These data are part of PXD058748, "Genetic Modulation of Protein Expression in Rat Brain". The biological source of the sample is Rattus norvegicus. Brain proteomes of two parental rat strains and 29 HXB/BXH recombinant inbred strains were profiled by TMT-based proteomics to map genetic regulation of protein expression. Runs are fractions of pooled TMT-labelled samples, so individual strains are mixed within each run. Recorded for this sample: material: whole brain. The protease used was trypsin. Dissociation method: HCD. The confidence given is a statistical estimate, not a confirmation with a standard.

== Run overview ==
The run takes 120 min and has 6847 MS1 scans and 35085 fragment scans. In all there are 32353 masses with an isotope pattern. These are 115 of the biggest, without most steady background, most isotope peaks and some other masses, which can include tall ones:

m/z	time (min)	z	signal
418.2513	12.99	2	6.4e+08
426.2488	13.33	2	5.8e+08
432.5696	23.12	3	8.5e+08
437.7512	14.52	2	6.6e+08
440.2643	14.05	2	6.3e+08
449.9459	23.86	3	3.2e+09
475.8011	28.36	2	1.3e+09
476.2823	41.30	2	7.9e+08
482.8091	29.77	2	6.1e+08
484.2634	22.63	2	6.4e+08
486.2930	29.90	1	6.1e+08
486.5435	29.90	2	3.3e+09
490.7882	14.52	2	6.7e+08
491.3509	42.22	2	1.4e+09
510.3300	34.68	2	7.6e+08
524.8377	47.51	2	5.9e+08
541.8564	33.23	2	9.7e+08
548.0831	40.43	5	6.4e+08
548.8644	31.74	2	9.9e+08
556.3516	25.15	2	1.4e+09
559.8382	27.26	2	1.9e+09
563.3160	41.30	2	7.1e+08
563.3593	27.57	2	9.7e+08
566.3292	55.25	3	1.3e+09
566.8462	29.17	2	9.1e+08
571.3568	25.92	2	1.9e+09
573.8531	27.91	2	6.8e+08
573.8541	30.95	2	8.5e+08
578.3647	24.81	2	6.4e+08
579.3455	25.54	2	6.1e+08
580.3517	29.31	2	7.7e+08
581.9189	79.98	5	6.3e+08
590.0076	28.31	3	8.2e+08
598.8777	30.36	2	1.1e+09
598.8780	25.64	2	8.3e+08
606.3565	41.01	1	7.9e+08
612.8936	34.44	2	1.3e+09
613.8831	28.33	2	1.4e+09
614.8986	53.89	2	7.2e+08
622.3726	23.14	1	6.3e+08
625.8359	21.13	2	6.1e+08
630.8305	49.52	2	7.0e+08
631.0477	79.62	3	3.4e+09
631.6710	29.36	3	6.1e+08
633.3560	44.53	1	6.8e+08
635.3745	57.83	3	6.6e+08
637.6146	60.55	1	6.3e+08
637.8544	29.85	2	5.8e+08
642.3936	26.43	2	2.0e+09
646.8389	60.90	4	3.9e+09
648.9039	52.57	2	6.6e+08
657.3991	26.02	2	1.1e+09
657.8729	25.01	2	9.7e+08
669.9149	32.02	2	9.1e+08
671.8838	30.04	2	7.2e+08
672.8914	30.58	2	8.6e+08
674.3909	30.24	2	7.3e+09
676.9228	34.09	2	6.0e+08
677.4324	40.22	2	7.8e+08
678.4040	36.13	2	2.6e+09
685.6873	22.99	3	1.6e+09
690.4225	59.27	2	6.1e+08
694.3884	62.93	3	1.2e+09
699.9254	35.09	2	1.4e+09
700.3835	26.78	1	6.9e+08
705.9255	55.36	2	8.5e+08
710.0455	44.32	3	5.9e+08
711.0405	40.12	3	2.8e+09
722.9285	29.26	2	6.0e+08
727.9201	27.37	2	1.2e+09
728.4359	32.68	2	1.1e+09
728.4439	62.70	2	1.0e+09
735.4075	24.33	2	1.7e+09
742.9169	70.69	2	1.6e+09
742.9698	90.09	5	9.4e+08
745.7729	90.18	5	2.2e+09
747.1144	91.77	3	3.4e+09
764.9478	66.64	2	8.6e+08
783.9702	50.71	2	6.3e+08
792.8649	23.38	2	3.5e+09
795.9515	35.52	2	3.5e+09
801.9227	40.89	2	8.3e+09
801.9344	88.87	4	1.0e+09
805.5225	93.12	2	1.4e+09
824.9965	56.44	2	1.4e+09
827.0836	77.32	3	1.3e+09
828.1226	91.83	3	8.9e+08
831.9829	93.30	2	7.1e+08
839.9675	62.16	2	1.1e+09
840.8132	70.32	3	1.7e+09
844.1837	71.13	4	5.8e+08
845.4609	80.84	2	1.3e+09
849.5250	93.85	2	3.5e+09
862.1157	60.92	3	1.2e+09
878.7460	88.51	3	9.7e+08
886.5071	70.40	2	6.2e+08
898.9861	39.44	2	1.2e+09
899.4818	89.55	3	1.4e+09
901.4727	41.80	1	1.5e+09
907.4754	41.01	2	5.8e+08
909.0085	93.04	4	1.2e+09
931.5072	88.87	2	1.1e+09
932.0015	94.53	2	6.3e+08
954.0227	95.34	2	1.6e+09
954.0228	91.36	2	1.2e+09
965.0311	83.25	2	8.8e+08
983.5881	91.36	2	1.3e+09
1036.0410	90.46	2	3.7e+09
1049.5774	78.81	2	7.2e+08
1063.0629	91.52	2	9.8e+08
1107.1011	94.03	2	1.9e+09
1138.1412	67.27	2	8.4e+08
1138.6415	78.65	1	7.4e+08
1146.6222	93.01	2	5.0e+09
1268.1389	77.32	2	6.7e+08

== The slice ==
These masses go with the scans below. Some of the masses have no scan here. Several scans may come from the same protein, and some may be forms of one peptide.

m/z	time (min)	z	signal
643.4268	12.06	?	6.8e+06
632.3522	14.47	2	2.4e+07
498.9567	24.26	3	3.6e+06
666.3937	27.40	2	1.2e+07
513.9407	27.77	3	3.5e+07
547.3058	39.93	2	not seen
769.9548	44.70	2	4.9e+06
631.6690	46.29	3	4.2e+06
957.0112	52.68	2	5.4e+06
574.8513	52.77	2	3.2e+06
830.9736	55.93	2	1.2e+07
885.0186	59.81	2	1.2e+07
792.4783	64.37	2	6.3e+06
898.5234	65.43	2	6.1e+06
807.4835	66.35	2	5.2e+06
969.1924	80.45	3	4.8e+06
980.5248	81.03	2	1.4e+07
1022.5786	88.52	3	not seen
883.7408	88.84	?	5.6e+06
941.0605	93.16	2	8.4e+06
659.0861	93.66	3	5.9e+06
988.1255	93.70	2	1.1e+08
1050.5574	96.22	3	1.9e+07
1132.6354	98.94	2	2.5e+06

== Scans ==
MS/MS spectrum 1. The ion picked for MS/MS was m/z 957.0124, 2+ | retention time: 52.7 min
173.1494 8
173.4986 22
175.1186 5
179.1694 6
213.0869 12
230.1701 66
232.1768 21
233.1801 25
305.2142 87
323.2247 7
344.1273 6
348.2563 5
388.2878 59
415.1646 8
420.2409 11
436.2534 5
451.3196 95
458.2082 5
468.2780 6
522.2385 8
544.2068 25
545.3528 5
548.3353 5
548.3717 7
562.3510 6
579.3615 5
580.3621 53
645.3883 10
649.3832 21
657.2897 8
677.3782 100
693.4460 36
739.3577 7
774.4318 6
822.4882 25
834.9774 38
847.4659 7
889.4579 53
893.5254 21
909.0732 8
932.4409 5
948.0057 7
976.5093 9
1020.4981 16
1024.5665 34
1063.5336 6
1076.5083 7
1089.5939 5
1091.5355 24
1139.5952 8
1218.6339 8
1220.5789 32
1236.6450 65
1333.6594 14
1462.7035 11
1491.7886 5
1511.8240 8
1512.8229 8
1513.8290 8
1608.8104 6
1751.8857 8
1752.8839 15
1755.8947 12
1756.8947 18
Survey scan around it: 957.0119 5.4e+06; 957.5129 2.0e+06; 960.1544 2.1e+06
Potential peptides:
  (ac)-SDK(tmtpro)PDMAEIEK(tmtpro) (secure, 99%)
Protein: Thymosin beta-4 (Tmsb4x, P62329)
Assignments: y1+ = 451.3196, y2+ = 580.3621, y3+ = 693.4460, y4+ = 822.4882, y5+ = 893.5254, y6+ = 1024.5665, y7+ = 1139.5952, y8+ = 1236.6450, y9++ = 834.9774, b3+ = 677.3782, b4+ = 774.4318, b5+ = 889.4579, b6+ = 1020.4981, b7+ = 1091.5355, b8+ = 1220.5789, b9+ = 1333.6594, b10+ = 1462.7035, y2-H2O+ = 562.3510, y8-H2O+ = 1218.6339, a3+ = 649.3832, a7+ = 1063.5336, p-H2O++ = 948.0057, int(PD) = 213.0869, int(PDM) = 344.1273, int(PDMA) = 415.1646, int(PDMAE) = 544.2068, int(DK(tmtpro)) = 548.3353, int(DK(tmtpro)P) = 645.3883, int(PDMAEI) = 657.2897, tag ion = 305.2142

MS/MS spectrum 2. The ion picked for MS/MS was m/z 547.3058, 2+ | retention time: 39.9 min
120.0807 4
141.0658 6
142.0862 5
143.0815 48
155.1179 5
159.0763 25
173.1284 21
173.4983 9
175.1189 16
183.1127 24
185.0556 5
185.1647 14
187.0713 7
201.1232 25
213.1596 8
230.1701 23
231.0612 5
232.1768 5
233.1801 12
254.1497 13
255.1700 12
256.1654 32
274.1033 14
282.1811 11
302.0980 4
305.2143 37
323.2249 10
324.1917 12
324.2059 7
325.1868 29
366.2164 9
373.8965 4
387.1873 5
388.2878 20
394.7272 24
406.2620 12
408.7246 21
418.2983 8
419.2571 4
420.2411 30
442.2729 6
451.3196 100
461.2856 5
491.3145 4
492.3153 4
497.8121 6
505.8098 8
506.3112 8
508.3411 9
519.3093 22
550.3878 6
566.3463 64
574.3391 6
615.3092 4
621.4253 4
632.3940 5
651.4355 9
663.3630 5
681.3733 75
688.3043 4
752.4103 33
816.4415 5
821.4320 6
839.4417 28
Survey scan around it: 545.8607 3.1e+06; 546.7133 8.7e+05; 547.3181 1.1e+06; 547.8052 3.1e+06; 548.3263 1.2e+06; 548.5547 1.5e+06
Potential peptides:
  (ac)-VLSADDK(tmtpro) (secure, 99%)
Protein: Hemoglobin subunit alpha-1/2 (Hba1, P01946) (or a close relative)
Assignments: y1+ = 451.3196, y2+ = 566.3463, y3+ = 681.3733, y4+ = 752.4103, y5+ = 839.4417, b1+ = 142.0862, b2+ = 255.1700, y3-H2O+ = 663.3630, y5-H2O+ = 821.4320, b3-H2O+ = 324.1917, int(SAD) = 274.1033, int(ADD) = 302.0980, int(LSAD) = 387.1873, tag ion = 305.2143

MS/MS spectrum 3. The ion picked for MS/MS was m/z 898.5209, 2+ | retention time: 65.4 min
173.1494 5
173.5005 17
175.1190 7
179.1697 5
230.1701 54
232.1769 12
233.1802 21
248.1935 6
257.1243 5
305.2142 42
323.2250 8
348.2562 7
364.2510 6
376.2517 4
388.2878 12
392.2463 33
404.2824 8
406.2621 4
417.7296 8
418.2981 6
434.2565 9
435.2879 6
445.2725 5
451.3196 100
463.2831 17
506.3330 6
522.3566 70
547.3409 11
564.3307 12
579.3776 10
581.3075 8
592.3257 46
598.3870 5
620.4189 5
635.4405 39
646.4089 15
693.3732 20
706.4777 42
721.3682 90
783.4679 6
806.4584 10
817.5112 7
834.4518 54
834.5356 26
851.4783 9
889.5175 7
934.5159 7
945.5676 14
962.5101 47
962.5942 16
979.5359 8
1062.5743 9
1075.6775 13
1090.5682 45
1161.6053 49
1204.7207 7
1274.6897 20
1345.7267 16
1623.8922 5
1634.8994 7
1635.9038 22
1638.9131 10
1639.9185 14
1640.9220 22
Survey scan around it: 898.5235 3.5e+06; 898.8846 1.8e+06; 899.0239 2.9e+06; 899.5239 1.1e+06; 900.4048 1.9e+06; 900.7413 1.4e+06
Potential peptides:
  (tmtpro)-SAEELQQALAK(tmtpro) (secure, 99%)
Protein: Golgin subfamily A member 4 (Golga4, Q5U4E6)
Assignments: y1+ = 451.3196, y2+ = 522.3566, y3+ = 635.4405, y4+ = 706.4777, y5+ = 834.5356, y6+ = 962.5942, y7+ = 1075.6775, y8+ = 1204.7207, b1+ = 392.2463, b2+ = 463.2831, b3+ = 592.3257, b4+ = 721.3682, b5+ = 834.4518, b6+ = 962.5101, b7+ = 1090.5682, b8+ = 1161.6053, b9+ = 1274.6897, b10+ = 1345.7267, y5-NH3+ = 817.5112, y6-NH3+ = 945.5676, b2-H2O+ = 445.2725, a1+ = 364.2510, a2+ = 435.2879, a3+ = 564.3307, a4+ = 693.3732, a5+ = 806.4584, a6+ = 934.5159, a7+ = 1062.5743, p-H2O++ = 889.5175, int(QQ) = 257.1243, tag ion = 305.2142

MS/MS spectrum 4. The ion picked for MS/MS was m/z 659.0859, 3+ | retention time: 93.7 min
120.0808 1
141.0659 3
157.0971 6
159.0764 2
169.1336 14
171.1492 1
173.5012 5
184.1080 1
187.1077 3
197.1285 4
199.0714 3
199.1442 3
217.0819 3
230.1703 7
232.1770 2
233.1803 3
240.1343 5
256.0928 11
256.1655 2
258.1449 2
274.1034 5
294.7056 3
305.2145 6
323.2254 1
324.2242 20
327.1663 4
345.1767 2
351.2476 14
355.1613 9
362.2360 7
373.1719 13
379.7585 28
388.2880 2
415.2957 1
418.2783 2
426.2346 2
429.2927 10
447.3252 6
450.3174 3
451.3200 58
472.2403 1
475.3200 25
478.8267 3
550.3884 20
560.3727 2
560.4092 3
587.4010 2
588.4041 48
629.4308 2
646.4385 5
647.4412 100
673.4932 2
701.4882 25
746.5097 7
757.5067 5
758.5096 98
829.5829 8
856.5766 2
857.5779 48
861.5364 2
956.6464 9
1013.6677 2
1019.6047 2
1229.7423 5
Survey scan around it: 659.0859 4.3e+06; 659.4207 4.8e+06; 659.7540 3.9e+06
Potential peptides:
  (tmtpro)-GILLGVVGTDVPVK(tmtpro) (secure, 99%)
Protein: Voltage-dependent calcium channel subunit alpha-2/delta-3 (Cacna2d3, Q8CFG5)
Assignments: y1+ = 451.3200, y2+ = 550.3884, y3+ = 647.4412, y3++ = 324.2242, y4+ = 746.5097, y5+ = 861.5364, y7+ = 1019.6047, b1+ = 362.2360, b2+ = 475.3200, b3+ = 588.4041, b4+ = 701.4882, b5+ = 758.5096, b6+ = 857.5779, b7+ = 956.6464, b8+ = 1013.6677, b10+ = 1229.7423, y3-H2O+ = 629.4308, a2+ = 447.3252, a3+ = 560.4092, a4+ = 673.4932, a6+ = 829.5829, int(GT-H2O) = 141.0659, int(GV) = 157.0971, int(GT) = 159.0764, int(VP-CO) = 169.1336, int(VV-CO) = 171.1492, int(VP) = 197.1285, int(TD-H2O) = 199.0714, int(VV) = 199.1442, int(TD) = 217.0819, int(VGT-H2O) = 240.1343, int(GTD-H2O) = 256.0928, int(GVV) = 256.1655, int(VGT) = 258.1449, int(GTD) = 274.1034, int(VGTD) = 373.1719, tag ion = 305.2145

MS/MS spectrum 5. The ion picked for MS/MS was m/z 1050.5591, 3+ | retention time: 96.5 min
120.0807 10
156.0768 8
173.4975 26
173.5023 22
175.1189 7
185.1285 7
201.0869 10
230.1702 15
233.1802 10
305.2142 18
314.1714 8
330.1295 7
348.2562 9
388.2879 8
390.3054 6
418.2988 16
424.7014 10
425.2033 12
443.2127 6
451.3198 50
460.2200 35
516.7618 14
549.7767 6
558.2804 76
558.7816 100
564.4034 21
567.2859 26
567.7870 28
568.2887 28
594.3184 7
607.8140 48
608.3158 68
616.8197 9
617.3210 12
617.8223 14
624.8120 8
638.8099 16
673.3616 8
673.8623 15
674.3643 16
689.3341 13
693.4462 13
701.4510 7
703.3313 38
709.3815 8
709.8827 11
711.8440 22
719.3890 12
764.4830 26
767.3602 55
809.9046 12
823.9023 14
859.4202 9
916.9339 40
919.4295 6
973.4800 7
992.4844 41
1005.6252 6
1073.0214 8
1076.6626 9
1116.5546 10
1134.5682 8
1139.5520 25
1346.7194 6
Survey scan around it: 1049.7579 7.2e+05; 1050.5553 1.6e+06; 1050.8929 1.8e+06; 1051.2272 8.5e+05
Potential peptides:
  (tmtpro)-LEGDASDFHEQIADLQAQIAELK(tmtpro) (secure, 99%)
Protein: Myosin heavy chain 11 (Myh11, A0A8I5ZNN9)
Assignments: y1+ = 451.3198, y2+ = 564.4034, y3+ = 693.4462, y4+ = 764.4830, y6+ = 1005.6252, y7+ = 1076.6626, b1+ = 418.2988, b4+ = 719.3890, b7+ = 992.4844, b8+ = 1139.5520, b9++ = 638.8099, b10++ = 703.3313, b11++ = 767.3602, b12++ = 823.9023, b13++ = 859.4202, b14++ = 916.9339, b15++ = 973.4800, b17++ = 1073.0214, a1+ = 390.3054, int(IAE) = 314.1714, imm(F) = 120.0807, tag ion = 305.2142

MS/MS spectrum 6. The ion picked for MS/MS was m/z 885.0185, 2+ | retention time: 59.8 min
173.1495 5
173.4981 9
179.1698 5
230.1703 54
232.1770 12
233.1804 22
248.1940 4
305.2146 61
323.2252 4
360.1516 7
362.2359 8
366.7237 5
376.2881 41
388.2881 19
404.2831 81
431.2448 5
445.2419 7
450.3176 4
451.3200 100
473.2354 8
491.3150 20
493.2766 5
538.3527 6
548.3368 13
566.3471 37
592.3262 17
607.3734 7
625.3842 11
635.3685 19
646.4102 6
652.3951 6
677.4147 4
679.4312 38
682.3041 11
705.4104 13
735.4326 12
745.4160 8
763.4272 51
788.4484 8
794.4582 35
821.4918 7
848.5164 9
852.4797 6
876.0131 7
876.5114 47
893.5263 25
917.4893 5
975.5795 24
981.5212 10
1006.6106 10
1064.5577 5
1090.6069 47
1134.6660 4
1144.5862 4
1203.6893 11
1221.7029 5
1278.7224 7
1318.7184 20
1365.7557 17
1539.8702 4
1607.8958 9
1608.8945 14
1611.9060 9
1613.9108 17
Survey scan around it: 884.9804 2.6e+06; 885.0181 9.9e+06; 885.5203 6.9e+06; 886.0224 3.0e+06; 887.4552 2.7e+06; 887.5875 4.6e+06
Potential peptides:
  (tmtpro)-VSGSQIVDIDK(tmtpro) (secure, 99%)
Protein: Gamma-aminobutyric acid receptor-associated protein-like 2 (Gabarapl2, P60522)
Assignments: y1+ = 451.3200, y2+ = 566.3471, y3+ = 679.4312, y4+ = 794.4582, y5+ = 893.5263, y6+ = 1006.6106, y7+ = 1134.6660, y8+ = 1221.7029, y9+ = 1278.7224, y10+ = 1365.7557, b1+ = 404.2831, b2+ = 491.3150, b3+ = 548.3368, b4+ = 635.3685, b5+ = 763.4272, b6+ = 876.5114, b7+ = 975.5795, b8+ = 1090.6069, b9+ = 1203.6893, b10+ = 1318.7184, b5-H2O+ = 745.4160, a1+ = 376.2881, a4+ = 607.3734, a5+ = 735.4326, a6+ = 848.5164, p-H2O++ = 876.0131, int(SGSQ) = 360.1516, tag ion = 305.2146

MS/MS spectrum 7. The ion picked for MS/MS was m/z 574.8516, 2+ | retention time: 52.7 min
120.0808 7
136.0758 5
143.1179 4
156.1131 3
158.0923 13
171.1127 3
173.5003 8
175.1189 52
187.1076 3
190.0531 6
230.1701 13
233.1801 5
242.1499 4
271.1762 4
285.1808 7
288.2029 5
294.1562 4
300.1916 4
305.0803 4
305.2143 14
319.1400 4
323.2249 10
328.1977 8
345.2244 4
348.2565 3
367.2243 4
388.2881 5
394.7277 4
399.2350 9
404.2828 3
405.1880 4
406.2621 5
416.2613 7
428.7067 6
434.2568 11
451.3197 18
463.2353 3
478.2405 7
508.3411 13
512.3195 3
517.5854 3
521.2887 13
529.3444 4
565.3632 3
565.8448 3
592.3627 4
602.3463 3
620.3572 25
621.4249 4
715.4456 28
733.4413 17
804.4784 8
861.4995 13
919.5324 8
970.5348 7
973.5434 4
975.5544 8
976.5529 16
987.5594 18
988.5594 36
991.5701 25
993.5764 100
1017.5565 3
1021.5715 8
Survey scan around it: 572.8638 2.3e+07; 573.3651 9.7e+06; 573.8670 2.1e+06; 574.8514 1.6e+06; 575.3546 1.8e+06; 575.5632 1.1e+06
Potential peptides:
  (tmtpro)-ESVLAGLR (secure, 99%)
Protein: eEF1A lysine and N-terminal methyltransferase (Mettl13, A0A8I5ZV13)
Assignments: y1+ = 175.1189, y2+ = 288.2029, y3+ = 345.2244, y4+ = 416.2613, y5+ = 529.3444, y7+ = 715.4456, b1+ = 434.2568, b2+ = 521.2887, b3+ = 620.3572, b4+ = 733.4413, b5+ = 804.4784, b6+ = 861.4995, y1-NH3+ = 158.0923, y2-NH3+ = 271.1762, y3-NH3+ = 328.1977, y4-NH3+ = 399.2350, y5-NH3+ = 512.3195, b3-H2O+ = 602.3463, a1+ = 406.2621, a3+ = 592.3627, p-H2O++ = 565.8448, int(LAG) = 242.1499, int(SVL) = 300.1916, tag ion = 305.2143

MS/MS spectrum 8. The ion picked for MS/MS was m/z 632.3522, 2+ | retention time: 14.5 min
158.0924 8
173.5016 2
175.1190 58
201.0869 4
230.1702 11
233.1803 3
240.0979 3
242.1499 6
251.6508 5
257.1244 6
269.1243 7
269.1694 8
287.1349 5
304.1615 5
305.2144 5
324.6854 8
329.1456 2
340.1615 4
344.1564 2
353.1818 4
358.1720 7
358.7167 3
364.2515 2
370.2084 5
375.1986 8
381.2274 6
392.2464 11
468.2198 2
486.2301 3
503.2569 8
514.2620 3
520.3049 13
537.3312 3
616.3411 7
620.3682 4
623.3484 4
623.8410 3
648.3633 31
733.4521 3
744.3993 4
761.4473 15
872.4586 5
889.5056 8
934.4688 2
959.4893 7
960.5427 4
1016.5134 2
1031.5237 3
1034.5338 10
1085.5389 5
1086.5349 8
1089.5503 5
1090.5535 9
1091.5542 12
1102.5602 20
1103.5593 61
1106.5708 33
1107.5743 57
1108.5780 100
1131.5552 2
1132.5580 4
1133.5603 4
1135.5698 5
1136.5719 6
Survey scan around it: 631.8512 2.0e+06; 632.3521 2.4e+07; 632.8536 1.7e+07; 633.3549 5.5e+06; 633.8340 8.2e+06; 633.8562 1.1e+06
Potential peptides:
  (tmtpro)-SQQLQAER (secure, 99%)
Protein: Myosin heavy chain 11 (Myh11, A0A8I5ZNN9)
Assignments: y1+ = 175.1190, y2+ = 304.1615, y3+ = 375.1986, y4+ = 503.2569, y5+ = 616.3411, y6+ = 744.3993, y7+ = 872.4586, b1+ = 392.2464, b2+ = 520.3049, b3+ = 648.3633, b4+ = 761.4473, b5+ = 889.5056, b6+ = 960.5427, y1-NH3+ = 158.0924, y2-NH3+ = 287.1349, y3-NH3+ = 358.1720, y4-NH3+ = 486.2301, a1+ = 364.2515, a3+ = 620.3682, a4+ = 733.4521, p-H2O++ = 623.3484, p-NH3++ = 623.8410, int(QAE) = 329.1456, int(QQL) = 370.2084, tag ion = 305.2144

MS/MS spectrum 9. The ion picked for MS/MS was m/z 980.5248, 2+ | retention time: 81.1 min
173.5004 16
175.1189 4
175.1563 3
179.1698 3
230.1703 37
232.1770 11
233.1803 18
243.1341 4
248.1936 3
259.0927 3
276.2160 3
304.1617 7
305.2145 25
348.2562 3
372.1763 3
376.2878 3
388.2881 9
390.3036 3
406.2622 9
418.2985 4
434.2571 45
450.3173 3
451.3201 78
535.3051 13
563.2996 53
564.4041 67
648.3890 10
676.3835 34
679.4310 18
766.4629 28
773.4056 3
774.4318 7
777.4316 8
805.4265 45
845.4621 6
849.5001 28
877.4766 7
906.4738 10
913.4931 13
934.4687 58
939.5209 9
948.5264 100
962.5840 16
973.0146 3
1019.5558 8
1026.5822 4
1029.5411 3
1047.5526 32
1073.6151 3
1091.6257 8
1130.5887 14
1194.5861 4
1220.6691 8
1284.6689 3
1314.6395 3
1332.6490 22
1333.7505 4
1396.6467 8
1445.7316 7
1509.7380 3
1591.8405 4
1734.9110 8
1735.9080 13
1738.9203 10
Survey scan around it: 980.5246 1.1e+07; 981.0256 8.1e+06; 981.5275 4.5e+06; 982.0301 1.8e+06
Potential peptides:
  (tmtpro)-EELEELM(ox)SDIK(tmtpro) (secure, 99%)
Protein: Syntaxin-1A (Stx1a, P32851)
Assignments: y1+ = 451.3201, y2+ = 564.4041, y3+ = 679.4310, y4+ = 766.4629, y5+ = 913.4931, y6+ = 1026.5822, y8+ = 1284.6689, b1+ = 434.2571, b2+ = 563.2996, b3+ = 676.3835, b4+ = 805.4265, b5+ = 934.4687, b6+ = 1047.5526, b7+ = 1194.5861, b9+ = 1396.6467, b10+ = 1509.7380, y5-CH4SO+ = 849.5001, y6-CH4SO+ = 962.5840, y7-CH4SO+ = 1091.6257, y8-CH4SO+ = 1220.6691, y9-CH4SO+ = 1333.7505, b6-H2O+ = 1029.5411, b7-CH4SO+ = 1130.5887, b9-CH4SO+ = 1332.6490, b10-CH4SO+ = 1445.7316, a1+ = 406.2622, a2+ = 535.3051, a3+ = 648.3890, a4+ = 777.4316, a5+ = 906.4738, a6+ = 1019.5558, p-CH4SO++ = 948.5264, int(EL) = 243.1341, int(EE) = 259.0927, int(ELE) = 372.1763, tag ion = 305.2145

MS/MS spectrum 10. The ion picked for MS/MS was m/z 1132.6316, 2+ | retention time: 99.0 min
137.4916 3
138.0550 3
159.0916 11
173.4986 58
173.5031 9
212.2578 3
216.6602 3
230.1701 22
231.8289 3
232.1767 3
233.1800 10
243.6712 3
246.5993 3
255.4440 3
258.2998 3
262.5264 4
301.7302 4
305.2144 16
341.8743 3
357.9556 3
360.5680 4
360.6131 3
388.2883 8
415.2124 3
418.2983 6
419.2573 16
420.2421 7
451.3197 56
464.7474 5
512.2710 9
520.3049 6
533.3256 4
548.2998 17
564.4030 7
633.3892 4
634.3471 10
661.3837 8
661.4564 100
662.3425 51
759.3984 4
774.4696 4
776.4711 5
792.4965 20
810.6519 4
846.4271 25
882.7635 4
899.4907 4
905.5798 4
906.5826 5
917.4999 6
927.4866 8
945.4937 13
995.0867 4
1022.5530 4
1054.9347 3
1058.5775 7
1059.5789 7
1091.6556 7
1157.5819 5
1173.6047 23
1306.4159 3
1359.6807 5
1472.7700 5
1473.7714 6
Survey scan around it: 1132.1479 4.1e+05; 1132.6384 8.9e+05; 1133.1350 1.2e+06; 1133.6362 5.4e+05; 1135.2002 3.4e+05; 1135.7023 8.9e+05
Potential peptides:
  (tmtpro)-NENPSVLDWLMPLK(tmtpro) (secure, 99%)
Protein: Sacsin (Sacs, D4A1D3)
Assignments: y1+ = 451.3197, y2+ = 564.4030, y3+ = 661.4564, y4+ = 792.4965, y5+ = 905.5798, y6+ = 1091.6556, b1+ = 419.2573, b2+ = 548.2998, b3+ = 662.3425, b4+ = 759.3984, b5+ = 846.4271, b6+ = 945.4937, b7+ = 1058.5775, b8+ = 1173.6047, b9+ = 1359.6807, b10+ = 1472.7700, b6-H2O+ = 927.4866, a2+ = 520.3049, a3+ = 634.3471, a6+ = 917.4999, int(PSVLD) = 512.2710, imm(W) = 159.0916, tag ion = 305.2144, b7+ iso1 = 1059.5789, b10+ iso1 = 1473.7714

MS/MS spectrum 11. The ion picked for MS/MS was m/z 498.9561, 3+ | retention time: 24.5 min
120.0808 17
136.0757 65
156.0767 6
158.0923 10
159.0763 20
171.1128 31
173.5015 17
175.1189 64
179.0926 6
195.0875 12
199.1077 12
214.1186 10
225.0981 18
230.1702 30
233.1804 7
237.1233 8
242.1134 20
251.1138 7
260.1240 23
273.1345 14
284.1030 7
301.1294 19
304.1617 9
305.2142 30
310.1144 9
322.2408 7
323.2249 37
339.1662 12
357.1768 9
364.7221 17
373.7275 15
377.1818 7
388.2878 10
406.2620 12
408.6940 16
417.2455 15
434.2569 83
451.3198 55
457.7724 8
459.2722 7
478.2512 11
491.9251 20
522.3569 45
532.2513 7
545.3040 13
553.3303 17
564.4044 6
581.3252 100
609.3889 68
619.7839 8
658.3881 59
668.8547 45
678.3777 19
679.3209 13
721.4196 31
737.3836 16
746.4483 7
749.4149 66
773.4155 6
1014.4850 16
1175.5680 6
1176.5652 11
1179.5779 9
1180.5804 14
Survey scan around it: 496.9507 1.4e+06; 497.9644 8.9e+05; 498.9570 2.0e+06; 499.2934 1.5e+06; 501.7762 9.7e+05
Potential peptides:
  (tmtpro)-EFPAHSAK(tmtpro) (secure, 99%)
Protein: THO complex subunit 3 (Thoc3, A0ABZ3NNN9)
Assignments: y1+ = 451.3198, y2+ = 522.3569, y3+ = 609.3889, y4+ = 746.4483, y4++ = 373.7275, y6++ = 457.7724, b1+ = 434.2569, b2+ = 581.3252, b3+ = 678.3777, b4+ = 749.4149, y4-H2O++ = 364.7221, b6-H2O++ = 478.2512, a1+ = 406.2620, a2+ = 553.3303, a4+ = 721.4196, imm(F) = 120.0808, tag ion = 305.2142

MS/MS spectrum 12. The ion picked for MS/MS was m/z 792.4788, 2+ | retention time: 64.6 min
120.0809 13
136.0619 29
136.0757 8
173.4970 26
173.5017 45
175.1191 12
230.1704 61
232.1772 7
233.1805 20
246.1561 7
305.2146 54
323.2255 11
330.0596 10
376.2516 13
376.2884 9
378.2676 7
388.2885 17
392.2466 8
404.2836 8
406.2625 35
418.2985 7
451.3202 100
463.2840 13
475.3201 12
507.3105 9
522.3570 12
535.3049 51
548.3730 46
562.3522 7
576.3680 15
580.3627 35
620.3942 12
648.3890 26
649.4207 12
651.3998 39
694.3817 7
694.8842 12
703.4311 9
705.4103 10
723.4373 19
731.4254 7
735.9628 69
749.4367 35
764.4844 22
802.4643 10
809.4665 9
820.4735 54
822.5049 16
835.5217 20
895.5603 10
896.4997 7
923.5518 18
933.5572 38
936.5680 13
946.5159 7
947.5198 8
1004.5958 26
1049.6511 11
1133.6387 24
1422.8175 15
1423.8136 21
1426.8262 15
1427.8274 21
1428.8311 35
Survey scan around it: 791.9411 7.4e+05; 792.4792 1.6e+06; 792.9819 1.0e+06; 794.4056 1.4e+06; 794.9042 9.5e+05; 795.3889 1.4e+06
Potential peptides:
  (tmtpro)-TELTALAEK(tmtpro) (secure, 99%)
Protein: Golgin subfamily A member 4 (Golga4, Q5U4E6)
Assignments: y1+ = 451.3202, y2+ = 580.3627, y3+ = 651.3998, y4+ = 764.4844, y5+ = 835.5217, y6+ = 936.5680, y7+ = 1049.6511, b1+ = 406.2625, b2+ = 535.3049, b3+ = 648.3890, b4+ = 749.4367, b5+ = 820.4735, b6+ = 933.5572, b7+ = 1004.5958, b8+ = 1133.6387, y2-H2O+ = 562.3522, b4-H2O+ = 731.4254, b5-H2O+ = 802.4643, a1+ = 378.2676, a2+ = 507.3105, a3+ = 620.3942, tag ion = 305.2146

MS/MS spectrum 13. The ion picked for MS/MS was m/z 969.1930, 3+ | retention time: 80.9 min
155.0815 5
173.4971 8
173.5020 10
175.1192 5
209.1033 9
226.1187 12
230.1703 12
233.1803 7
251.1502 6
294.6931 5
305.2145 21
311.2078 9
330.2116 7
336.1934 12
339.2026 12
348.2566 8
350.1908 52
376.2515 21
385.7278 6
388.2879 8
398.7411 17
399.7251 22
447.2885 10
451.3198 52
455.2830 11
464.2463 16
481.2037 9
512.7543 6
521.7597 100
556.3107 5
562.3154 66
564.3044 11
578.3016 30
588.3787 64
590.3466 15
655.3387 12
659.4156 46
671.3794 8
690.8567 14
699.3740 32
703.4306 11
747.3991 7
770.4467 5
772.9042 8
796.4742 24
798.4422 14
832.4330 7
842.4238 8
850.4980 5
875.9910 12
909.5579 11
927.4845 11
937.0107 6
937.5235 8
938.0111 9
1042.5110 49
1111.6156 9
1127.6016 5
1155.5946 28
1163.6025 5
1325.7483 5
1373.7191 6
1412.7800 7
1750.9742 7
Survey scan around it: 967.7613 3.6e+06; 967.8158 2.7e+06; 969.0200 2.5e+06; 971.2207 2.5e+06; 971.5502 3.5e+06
Potential peptides:
  (tmtpro)-AADHVEDLPGALSTLSDLHAHK(tmtpro) (secure, 99%)
Protein: Hemoglobin subunit alpha-1/2 (Hba1, P01946) (or a close relative)
Assignments: y1+ = 451.3198, y2+ = 588.3787, y2++ = 294.6931, y3+ = 659.4156, y3++ = 330.2116, y4+ = 796.4742, y4++ = 398.7411, y5+ = 909.5579, y5++ = 455.2830, y7+ = 1111.6156, y7++ = 556.3107, y9+ = 1325.7483, y10+ = 1412.7800, y14+ = 1750.9742, y14++ = 875.9910, b1+ = 376.2515, b2+ = 447.2885, b3+ = 562.3154, b4+ = 699.3740, b4++ = 350.1908, b5+ = 798.4422, b5++ = 399.7251, b6+ = 927.4845, b6++ = 464.2463, b7+ = 1042.5110, b7++ = 521.7597, b8+ = 1155.5946, b8++ = 578.3016, b10++ = 655.3387, b11++ = 690.8567, b12++ = 747.3991, b7-H2O++ = 512.7543, b14-H2O++ = 832.4330, a1+ = 348.2566, a4+ = 671.3794, a5+ = 770.4467, a8+ = 1127.6016, int(PG) = 155.0815, int(HA) = 209.1033, int(PGA) = 226.1187, int(LH) = 251.1502, int(LPGA) = 339.2026, int(DHVE) = 481.2037, tag ion = 305.2145

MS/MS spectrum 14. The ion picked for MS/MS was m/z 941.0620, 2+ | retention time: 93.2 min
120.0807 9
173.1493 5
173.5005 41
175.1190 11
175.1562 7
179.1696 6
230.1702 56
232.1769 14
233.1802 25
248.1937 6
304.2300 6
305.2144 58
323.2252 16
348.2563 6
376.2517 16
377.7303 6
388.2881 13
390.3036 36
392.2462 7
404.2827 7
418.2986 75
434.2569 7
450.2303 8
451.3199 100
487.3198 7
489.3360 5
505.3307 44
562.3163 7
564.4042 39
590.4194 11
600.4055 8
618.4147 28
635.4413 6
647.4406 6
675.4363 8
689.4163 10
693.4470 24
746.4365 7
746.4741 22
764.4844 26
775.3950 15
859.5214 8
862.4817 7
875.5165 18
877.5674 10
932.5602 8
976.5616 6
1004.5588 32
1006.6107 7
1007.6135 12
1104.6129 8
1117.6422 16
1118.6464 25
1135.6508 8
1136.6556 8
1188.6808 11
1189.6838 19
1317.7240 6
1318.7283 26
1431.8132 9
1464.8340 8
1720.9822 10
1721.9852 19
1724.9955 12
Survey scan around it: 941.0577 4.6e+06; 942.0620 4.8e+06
Potential peptides:
  (tmtpro)-LSLQEELAELK(tmtpro) (secure, 99%)
Protein: Golgin subfamily A member 4 (Golga4, Q5U4E6)
Assignments: y1+ = 451.3199, y2+ = 564.4042, y3+ = 693.4470, y4+ = 764.4844, y5+ = 877.5674, y6+ = 1006.6107, y7+ = 1135.6508, b1+ = 418.2986, b2+ = 505.3307, b3+ = 618.4147, b4+ = 746.4741, b5+ = 875.5165, b6+ = 1004.5588, b7+ = 1117.6422, b8+ = 1188.6808, b9+ = 1317.7240, y3-H2O+ = 675.4363, b2-H2O+ = 487.3198, b3-H2O+ = 600.4055, a1+ = 390.3036, a3+ = 590.4194, a6+ = 976.5616, tag ion = 305.2144, y7+ iso1 = 1136.6556

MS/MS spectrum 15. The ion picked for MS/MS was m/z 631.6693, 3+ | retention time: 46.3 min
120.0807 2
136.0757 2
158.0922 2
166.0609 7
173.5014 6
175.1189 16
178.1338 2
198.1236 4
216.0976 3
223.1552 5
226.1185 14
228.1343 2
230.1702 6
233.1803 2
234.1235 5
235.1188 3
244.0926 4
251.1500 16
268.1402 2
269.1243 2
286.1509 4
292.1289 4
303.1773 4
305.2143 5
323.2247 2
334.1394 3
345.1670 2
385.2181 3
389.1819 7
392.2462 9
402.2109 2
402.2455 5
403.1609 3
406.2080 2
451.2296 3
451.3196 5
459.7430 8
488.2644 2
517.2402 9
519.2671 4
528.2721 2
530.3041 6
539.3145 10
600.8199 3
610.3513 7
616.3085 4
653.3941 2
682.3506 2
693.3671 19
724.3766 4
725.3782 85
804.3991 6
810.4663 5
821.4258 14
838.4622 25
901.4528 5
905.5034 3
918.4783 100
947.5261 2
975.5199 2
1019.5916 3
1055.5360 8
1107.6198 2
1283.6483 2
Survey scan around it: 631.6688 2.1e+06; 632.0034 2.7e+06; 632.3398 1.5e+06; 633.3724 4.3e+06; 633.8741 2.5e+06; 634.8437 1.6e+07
Potential peptides:
  (tmtpro)-SFADLHPQYQVQR (secure, 99%)
Protein: Integrin beta (Itgb2, A0A9K3Y824)
Assignments: y1+ = 175.1189, y2+ = 303.1773, y3+ = 402.2455, y4+ = 530.3041, y5+ = 693.3671, y6+ = 821.4258, y7+ = 918.4783, y7++ = 459.7430, y8+ = 1055.5360, y8++ = 528.2721, y10+ = 1283.6483, b1+ = 392.2462, b2+ = 539.3145, b3+ = 610.3513, b4+ = 725.3782, b5+ = 838.4622, b6+ = 975.5199, b6++ = 488.2644, b8++ = 600.8199, b9++ = 682.3506, y1-NH3+ = 158.0922, y2-NH3+ = 286.1509, y3-NH3+ = 385.2181, y6-NH3+ = 804.3991, y7-NH3+ = 901.4528, y7-NH3++ = 451.2296, a5+ = 810.4663, a6+ = 947.5261, int(PQ-CO) = 198.1236, int(LH-CO) = 223.1552, int(PQ) = 226.1185, int(QV) = 228.1343, int(HP) = 235.1188, int(LH) = 251.1500, int(QY) = 292.1289, int(FAD) = 334.1394, int(PQY) = 389.1819, int(PQYQ) = 517.2402, int(PQYQV) = 616.3085, imm(F) = 120.0807, imm(Y) = 136.0757, tag ion = 305.2143

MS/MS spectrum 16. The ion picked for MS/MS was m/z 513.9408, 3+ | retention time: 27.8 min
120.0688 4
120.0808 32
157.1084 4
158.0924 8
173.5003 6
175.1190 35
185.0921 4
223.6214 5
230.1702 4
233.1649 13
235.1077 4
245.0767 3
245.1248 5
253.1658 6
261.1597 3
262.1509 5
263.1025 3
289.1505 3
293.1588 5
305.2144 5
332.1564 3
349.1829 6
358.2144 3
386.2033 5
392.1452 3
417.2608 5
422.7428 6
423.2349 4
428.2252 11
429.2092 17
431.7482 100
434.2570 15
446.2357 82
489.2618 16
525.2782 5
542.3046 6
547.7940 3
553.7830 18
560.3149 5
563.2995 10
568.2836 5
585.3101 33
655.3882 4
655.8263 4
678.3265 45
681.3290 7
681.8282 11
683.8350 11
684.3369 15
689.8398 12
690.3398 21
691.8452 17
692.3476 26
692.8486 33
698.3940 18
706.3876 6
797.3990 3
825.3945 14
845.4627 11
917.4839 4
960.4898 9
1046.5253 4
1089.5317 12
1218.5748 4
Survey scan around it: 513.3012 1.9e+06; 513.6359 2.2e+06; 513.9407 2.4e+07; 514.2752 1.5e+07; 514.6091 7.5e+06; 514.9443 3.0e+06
Potential peptides:
  (tmtpro)-EEDFIRPSSR (secure, 99%)
Protein: Protein-tyrosine kinase 2-beta (Ptk2b, P70600)
Assignments: y1+ = 175.1190, y2+ = 262.1509, y3+ = 349.1829, y4+ = 446.2357, y4++ = 223.6214, y6++ = 358.2144, y7++ = 431.7482, y8++ = 489.2618, y9++ = 553.7830, b1+ = 434.2570, b2+ = 563.2995, b3+ = 678.3265, b4+ = 825.3945, b6++ = 547.7940, y1-H2O+ = 157.1084, y1-NH3+ = 158.0924, y2-NH3+ = 245.1248, y3-NH3+ = 332.1564, y4-H2O+ = 428.2252, y4-NH3+ = 429.2092, y5-NH3+ = 585.3101, y5-NH3++ = 293.1588, y6-NH3+ = 698.3940, y7-NH3+ = 845.4627, y7-H2O++ = 422.7428, y7-NH3++ = 423.2349, y8-NH3+ = 960.4898, y9-NH3+ = 1089.5317, a4+ = 797.3990, int(PS) = 185.0921, int(FI-CO) = 233.1649, int(DF-CO) = 235.1077, int(ED) = 245.0767, int(FI) = 261.1597, int(DF) = 263.1025, int(EDF) = 392.1452, int(FIR) = 417.2608, imm(F) = 120.0808, tag ion = 305.2144

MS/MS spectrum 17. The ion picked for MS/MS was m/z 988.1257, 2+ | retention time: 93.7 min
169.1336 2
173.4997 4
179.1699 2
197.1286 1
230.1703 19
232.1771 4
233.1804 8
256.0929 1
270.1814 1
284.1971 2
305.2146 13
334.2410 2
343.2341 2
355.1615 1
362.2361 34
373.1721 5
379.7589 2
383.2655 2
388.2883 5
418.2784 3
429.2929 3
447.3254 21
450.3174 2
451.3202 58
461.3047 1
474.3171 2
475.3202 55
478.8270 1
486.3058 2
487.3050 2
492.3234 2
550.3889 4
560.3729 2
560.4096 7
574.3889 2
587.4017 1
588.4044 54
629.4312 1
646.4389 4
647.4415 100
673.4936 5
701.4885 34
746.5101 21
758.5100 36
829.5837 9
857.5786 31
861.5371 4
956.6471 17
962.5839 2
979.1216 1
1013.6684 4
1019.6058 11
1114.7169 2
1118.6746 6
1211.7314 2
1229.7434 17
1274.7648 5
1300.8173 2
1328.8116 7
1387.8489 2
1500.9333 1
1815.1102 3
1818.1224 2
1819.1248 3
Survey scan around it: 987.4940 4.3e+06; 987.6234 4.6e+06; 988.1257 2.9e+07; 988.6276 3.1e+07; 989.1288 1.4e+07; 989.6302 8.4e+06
Same neutral mass as scan 4, at another charge and at about the same time. Shared peaks include that scan's b8+, b10+, y1+, y2+, y3+, y4+, y5+ and y7+.
Potential peptides:
  (tmtpro)-GILLGVVGTDVPVK(tmtpro) (secure, 99%)
Protein: Voltage-dependent calcium channel subunit alpha-2/delta-3 (Cacna2d3, Q8CFG5)
Assignments: y1+ = 451.3202, y2+ = 550.3889, y3+ = 647.4415, y4+ = 746.5101, y5+ = 861.5371, y6+ = 962.5839, y7+ = 1019.6058, y8+ = 1118.6746, y10+ = 1274.7648, y11+ = 1387.8489, y12+ = 1500.9333, b1+ = 362.2361, b2+ = 475.3202, b3+ = 588.4044, b4+ = 701.4885, b5+ = 758.5100, b6+ = 857.5786, b7+ = 956.6471, b8+ = 1013.6684, b9+ = 1114.7169, b10+ = 1229.7434, b11+ = 1328.8116, y3-H2O+ = 629.4312, b10-H2O+ = 1211.7314, a1+ = 334.2410, a2+ = 447.3254, a3+ = 560.4096, a4+ = 673.4936, a6+ = 829.5837, a11+ = 1300.8173, p-H2O++ = 979.1216, int(VP-CO) = 169.1336, int(VP) = 197.1286, int(LGV) = 270.1814, int(LLG) = 284.1971, int(VGTD) = 373.1721, int(LLGV) = 383.2655, tag ion = 305.2146

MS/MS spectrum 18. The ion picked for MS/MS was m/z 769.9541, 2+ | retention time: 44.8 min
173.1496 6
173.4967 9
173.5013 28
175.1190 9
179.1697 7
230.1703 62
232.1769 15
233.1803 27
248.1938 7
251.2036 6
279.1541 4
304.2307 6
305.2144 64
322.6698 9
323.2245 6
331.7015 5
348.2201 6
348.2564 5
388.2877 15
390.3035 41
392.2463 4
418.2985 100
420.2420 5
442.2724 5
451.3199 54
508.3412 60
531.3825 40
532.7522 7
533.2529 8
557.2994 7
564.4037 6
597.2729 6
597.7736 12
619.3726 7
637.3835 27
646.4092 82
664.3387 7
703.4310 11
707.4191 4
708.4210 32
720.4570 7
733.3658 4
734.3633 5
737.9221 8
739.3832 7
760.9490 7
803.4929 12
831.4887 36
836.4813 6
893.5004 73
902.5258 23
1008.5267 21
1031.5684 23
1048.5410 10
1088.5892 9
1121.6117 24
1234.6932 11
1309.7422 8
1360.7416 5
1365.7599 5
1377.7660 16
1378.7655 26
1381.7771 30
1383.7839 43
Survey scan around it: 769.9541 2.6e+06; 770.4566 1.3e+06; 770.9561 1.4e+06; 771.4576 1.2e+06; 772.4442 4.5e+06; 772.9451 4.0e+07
Potential peptides:
  (tmtpro)-LLDGQAEGK(tmtpro) (secure, 99%)
Protein: Sterile alpha motif domain containing 9 like (Samd9l, A0A8I6AKY8)
Assignments: y1+ = 451.3199, y2+ = 508.3412, y3+ = 637.3835, y4+ = 708.4210, y5+ = 836.4813, y6+ = 893.5004, y7+ = 1008.5267, y8+ = 1121.6117, b1+ = 418.2985, b2+ = 531.3825, b3+ = 646.4092, b4+ = 703.4310, b5+ = 831.4887, b6+ = 902.5258, b7+ = 1031.5684, b8+ = 1088.5892, y3-H2O+ = 619.3726, a1+ = 390.3035, a5+ = 803.4929, p-H2O++ = 760.9490, tag ion = 305.2144

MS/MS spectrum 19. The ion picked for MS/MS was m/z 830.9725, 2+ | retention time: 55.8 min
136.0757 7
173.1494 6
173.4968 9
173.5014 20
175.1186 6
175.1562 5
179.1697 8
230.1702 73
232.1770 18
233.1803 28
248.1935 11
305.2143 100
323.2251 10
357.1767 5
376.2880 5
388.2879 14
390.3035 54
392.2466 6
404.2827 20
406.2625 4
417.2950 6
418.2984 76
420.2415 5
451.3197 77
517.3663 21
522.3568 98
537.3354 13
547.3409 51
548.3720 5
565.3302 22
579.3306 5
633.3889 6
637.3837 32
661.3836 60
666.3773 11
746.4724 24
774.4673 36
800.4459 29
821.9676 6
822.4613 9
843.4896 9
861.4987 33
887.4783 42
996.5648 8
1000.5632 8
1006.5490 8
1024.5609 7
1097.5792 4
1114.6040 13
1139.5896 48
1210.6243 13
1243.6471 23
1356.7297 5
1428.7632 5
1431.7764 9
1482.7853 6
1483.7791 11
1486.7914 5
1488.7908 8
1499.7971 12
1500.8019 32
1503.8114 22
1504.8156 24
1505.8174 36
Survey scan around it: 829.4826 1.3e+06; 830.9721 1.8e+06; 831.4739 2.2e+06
Potential peptides:
  (tmtpro)-IENLSYDAK(tmtpro) (secure, 99%)
Protein: Sacsin (Sacs, D4A1D3)
Assignments: y1+ = 451.3197, y2+ = 522.3568, y3+ = 637.3837, y4+ = 800.4459, y5+ = 887.4783, y6+ = 1000.5632, y7+ = 1114.6040, y8+ = 1243.6471, b1+ = 418.2984, b2+ = 547.3409, b3+ = 661.3836, b4+ = 774.4673, b5+ = 861.4987, b6+ = 1024.5609, b7+ = 1139.5896, b8+ = 1210.6243, y7-NH3+ = 1097.5792, b5-H2O+ = 843.4896, b6-H2O+ = 1006.5490, a1+ = 390.3035, a3+ = 633.3889, a4+ = 746.4724, a6+ = 996.5648, p-H2O++ = 821.9676, p-NH3++ = 822.4613, int(ENL) = 357.1767, imm(Y) = 136.0757, tag ion = 305.2143

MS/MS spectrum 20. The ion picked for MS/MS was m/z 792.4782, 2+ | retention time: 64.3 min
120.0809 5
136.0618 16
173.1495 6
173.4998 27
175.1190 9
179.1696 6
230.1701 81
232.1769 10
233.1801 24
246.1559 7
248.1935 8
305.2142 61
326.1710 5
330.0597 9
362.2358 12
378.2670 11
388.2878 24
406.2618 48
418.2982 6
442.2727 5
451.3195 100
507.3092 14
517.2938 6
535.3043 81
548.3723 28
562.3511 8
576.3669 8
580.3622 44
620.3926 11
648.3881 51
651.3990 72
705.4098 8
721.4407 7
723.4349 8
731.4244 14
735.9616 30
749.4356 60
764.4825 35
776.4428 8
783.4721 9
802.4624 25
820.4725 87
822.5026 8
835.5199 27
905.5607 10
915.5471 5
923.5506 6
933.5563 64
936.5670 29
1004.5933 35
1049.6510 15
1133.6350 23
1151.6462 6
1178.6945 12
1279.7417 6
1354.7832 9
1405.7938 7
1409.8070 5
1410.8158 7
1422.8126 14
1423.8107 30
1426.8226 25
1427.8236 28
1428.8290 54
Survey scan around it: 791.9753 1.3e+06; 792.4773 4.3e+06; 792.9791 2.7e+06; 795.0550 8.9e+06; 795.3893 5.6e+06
Same precursor as scan 12 and at about the same time. Recurring here: that scan's b8+, y1+, y2+, y3+, y4+, y5+, y6+ and y7+.
Potential peptides:
  (tmtpro)-TELTALAEK(tmtpro) (secure, 99%)
Protein: Golgin subfamily A member 4 (Golga4, Q5U4E6)
Assignments: y1+ = 451.3195, y2+ = 580.3622, y3+ = 651.3990, y4+ = 764.4825, y5+ = 835.5199, y6+ = 936.5670, y7+ = 1049.6510, y8+ = 1178.6945, b1+ = 406.2618, b2+ = 535.3043, b3+ = 648.3881, b4+ = 749.4356, b5+ = 820.4725, b6+ = 933.5563, b7+ = 1004.5933, b8+ = 1133.6350, y2-H2O+ = 562.3511, b2-H2O+ = 517.2938, b4-H2O+ = 731.4244, b5-H2O+ = 802.4624, b6-H2O+ = 915.5471, a1+ = 378.2670, a2+ = 507.3092, a3+ = 620.3926, a4+ = 721.4407, a6+ = 905.5607, p-H2O++ = 783.4721, tag ion = 305.2142

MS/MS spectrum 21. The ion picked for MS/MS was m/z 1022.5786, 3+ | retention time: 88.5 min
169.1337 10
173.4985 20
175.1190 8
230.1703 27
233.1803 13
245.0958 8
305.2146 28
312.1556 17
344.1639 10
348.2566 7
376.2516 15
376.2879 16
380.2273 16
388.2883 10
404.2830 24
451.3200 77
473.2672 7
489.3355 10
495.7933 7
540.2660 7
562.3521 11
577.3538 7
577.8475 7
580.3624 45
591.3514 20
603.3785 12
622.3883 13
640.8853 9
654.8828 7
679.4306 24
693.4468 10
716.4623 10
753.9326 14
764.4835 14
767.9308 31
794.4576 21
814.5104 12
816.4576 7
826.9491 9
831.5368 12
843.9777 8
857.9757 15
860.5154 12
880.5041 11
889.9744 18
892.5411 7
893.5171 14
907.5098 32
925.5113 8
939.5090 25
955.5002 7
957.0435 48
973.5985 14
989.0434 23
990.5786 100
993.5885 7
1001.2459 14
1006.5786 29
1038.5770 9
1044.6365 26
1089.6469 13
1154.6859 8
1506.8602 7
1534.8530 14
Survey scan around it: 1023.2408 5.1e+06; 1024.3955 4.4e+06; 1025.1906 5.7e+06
Potential peptides:
  (tmtpro)-VGTLRPPEGPPEPM(ox)VVVPVDVEK(tmtpro) (secure, 99%)
Protein: Protein-tyrosine kinase 2-beta (Ptk2b, P70600)
Assignments: y1+ = 451.3200, y2+ = 580.3624, y3+ = 679.4306, y4+ = 794.4576, y6+ = 990.5786, y6++ = 495.7933, y7+ = 1089.6469, b1+ = 404.2830, b3+ = 562.3521, b5+ = 831.5368, b8+ = 1154.6859, b8++ = 577.8475, b10++ = 654.8828, b12+ = 1534.8530, b12++ = 767.9308, b13++ = 816.4576, b14++ = 889.9744, b15++ = 939.5090, b16++ = 989.0434, b17++ = 1038.5770, b5-NH3+ = 814.5104, a1+ = 376.2879, a12+ = 1506.8602, p-CH4SO+++ = 1001.2459, int(PM(ox)) = 245.0958, int(PVD) = 312.1556, int(PM(ox)V) = 344.1639, int(PVDVE) = 540.2660, tag ion = 305.2146

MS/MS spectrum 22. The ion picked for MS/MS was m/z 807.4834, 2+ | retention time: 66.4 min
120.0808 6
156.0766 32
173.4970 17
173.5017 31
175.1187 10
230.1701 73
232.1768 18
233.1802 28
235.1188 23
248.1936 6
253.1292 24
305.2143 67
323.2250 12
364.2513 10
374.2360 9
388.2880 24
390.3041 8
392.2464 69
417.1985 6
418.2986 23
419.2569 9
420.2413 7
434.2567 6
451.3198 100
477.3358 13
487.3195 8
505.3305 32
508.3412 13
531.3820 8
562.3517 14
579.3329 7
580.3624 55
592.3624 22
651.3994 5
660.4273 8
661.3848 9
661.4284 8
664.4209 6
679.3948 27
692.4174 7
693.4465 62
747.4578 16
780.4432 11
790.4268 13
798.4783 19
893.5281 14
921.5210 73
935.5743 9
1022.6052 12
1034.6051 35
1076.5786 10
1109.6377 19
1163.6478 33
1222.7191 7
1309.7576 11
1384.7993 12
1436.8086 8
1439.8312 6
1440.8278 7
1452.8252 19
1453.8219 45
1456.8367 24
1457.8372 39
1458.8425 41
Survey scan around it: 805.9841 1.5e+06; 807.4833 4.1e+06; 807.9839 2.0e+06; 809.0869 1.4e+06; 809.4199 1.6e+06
Potential peptides:
  (tmtpro)-SLSSEILEK(tmtpro) (secure, 99%)
Protein: RCG23015, isoform CRA_a (rCG_23015, A6KRC4)
Assignments: y1+ = 451.3198, y2+ = 580.3624, y3+ = 693.4465, y5+ = 935.5743, y6+ = 1022.6052, y7+ = 1109.6377, y8+ = 1222.7191, b1+ = 392.2464, b2+ = 505.3305, b3+ = 592.3624, b4+ = 679.3948, b6+ = 921.5210, b7+ = 1034.6051, b8+ = 1163.6478, y2-H2O+ = 562.3517, b2-H2O+ = 487.3195, b4-H2O+ = 661.3848, b5-H2O+ = 790.4268, a1+ = 364.2513, a2+ = 477.3358, a4+ = 651.3994, a6+ = 893.5281, p-H2O++ = 798.4783, int(LSSE) = 417.1985, tag ion = 305.2143

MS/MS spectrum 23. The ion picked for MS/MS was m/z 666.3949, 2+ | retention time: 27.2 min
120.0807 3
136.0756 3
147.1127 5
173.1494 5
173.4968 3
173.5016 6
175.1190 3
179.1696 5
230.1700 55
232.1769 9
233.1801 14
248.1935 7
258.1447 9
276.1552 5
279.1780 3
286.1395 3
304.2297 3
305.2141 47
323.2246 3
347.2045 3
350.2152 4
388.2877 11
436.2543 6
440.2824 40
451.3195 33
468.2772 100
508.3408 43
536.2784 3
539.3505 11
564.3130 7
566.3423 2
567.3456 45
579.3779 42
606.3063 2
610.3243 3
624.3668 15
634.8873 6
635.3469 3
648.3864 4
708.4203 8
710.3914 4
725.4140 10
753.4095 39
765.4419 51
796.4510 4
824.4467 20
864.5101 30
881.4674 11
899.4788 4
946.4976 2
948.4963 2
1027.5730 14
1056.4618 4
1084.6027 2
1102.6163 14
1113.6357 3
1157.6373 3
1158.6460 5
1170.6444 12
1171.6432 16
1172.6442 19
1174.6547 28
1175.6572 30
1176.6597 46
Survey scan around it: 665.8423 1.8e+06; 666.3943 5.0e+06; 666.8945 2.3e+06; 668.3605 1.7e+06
Potential peptides:
  (tmtpro)-YVGEAGK(tmtpro) (secure, 99%)
Protein: Protein TANC2 (Tanc2, F1LTE0)
Assignments: y1+ = 451.3195, y2+ = 508.3408, y3+ = 579.3779, y4+ = 708.4203, y5+ = 765.4419, y6+ = 864.5101, b1+ = 468.2772, b2+ = 567.3456, b3+ = 624.3668, b4+ = 753.4095, b5+ = 824.4467, b6+ = 881.4674, a1+ = 440.2824, a2+ = 539.3505, a4+ = 725.4140, a5+ = 796.4510, int(VGE) = 286.1395, imm(Y) = 136.0756, tag ion = 305.2141

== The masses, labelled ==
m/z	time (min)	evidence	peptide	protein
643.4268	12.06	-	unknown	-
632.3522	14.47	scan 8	(tmtpro)-SQQLQAER	Myh11
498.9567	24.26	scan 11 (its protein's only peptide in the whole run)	(tmtpro)-EFPAHSAK(tmtpro)	Thoc3 (rests on one peptide)
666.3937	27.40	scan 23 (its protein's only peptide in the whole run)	(tmtpro)-YVGEAGK(tmtpro)	Tanc2 (rests on one peptide)
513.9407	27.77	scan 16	(tmtpro)-EEDFIRPSSR	Ptk2b
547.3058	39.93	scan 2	(ac)-VLSADDK(tmtpro)	Hba1 (or a close relative)
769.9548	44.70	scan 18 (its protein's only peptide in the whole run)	(tmtpro)-LLDGQAEGK(tmtpro)	Samd9l (rests on one peptide)
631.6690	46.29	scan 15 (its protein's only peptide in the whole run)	(tmtpro)-SFADLHPQYQVQR	Itgb2 (rests on one peptide)
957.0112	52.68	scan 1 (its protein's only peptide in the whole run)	(ac)-SDK(tmtpro)PDMAEIEK(tmtpro)	Tmsb4x (rests on one peptide)
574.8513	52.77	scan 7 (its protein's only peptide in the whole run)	(tmtpro)-ESVLAGLR	Mettl13 (rests on one peptide)
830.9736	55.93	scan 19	(tmtpro)-IENLSYDAK(tmtpro)	Sacs
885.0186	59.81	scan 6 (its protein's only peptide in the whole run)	(tmtpro)-VSGSQIVDIDK(tmtpro)	Gabarapl2 (rests on one peptide)
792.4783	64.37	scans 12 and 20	(tmtpro)-TELTALAEK(tmtpro)	Golga4
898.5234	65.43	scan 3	(tmtpro)-SAEELQQALAK(tmtpro)	Golga4
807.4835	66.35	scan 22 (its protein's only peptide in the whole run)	(tmtpro)-SLSSEILEK(tmtpro)	RCG23015, isoform CRA_a (A6KRC4) (rests on one peptide)
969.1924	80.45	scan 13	(tmtpro)-AADHVEDLPGALSTLSDLHAHK(tmtpro)	Hba1 (or a close relative)
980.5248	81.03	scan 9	(tmtpro)-EELEELM(ox)SDIK(tmtpro)	Stx1a
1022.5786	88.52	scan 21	(tmtpro)-VGTLRPPEGPPEPM(ox)VVVPVDVEK(tmtpro)	Ptk2b
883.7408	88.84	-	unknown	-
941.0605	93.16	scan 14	(tmtpro)-LSLQEELAELK(tmtpro)	Golga4
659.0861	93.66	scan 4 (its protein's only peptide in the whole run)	(tmtpro)-GILLGVVGTDVPVK(tmtpro)	Cacna2d3 (rests on one peptide)
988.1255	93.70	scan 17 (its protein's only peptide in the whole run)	(tmtpro)-GILLGVVGTDVPVK(tmtpro)	Cacna2d3 (rests on one peptide)
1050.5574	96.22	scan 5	(tmtpro)-LEGDASDFHEQIADLQAQIAELK(tmtpro)	Myh11
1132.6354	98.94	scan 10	(tmtpro)-NENPSVLDWLMPLK(tmtpro)	Sacs

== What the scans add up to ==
- Scans 2 and 13: 2 peptides of Hemoglobin subunit alpha-1/2 (Hba1, P01946). These scans cover residues 2-8 and 70-91 of its 142 residues.
- Scans 3, 12, 14 and 20: 3 peptides of Golgin subfamily A member 4 (Golga4, Q5U4E6). These scans cover residues 649-657, 835-845 and 1192-1202 of its 2259 residues.
- Scans 5 and 8: 2 peptides of Myosin heavy chain 11 (Myh11, A0A8I5ZNN9). These scans cover residues 945-952 and 1067-1089 of its 1980 residues.
- Scans 10 and 19: 2 peptides of Sacsin (Sacs, D4A1D3). These scans cover residues 1035-1048 and 3495-3503 of its 4590 residues.
- Scans 16 and 21: 2 peptides of Protein-tyrosine kinase 2-beta (Ptk2b, P70600). These scans cover residues 13-35 and 781-790 of its 1009 residues.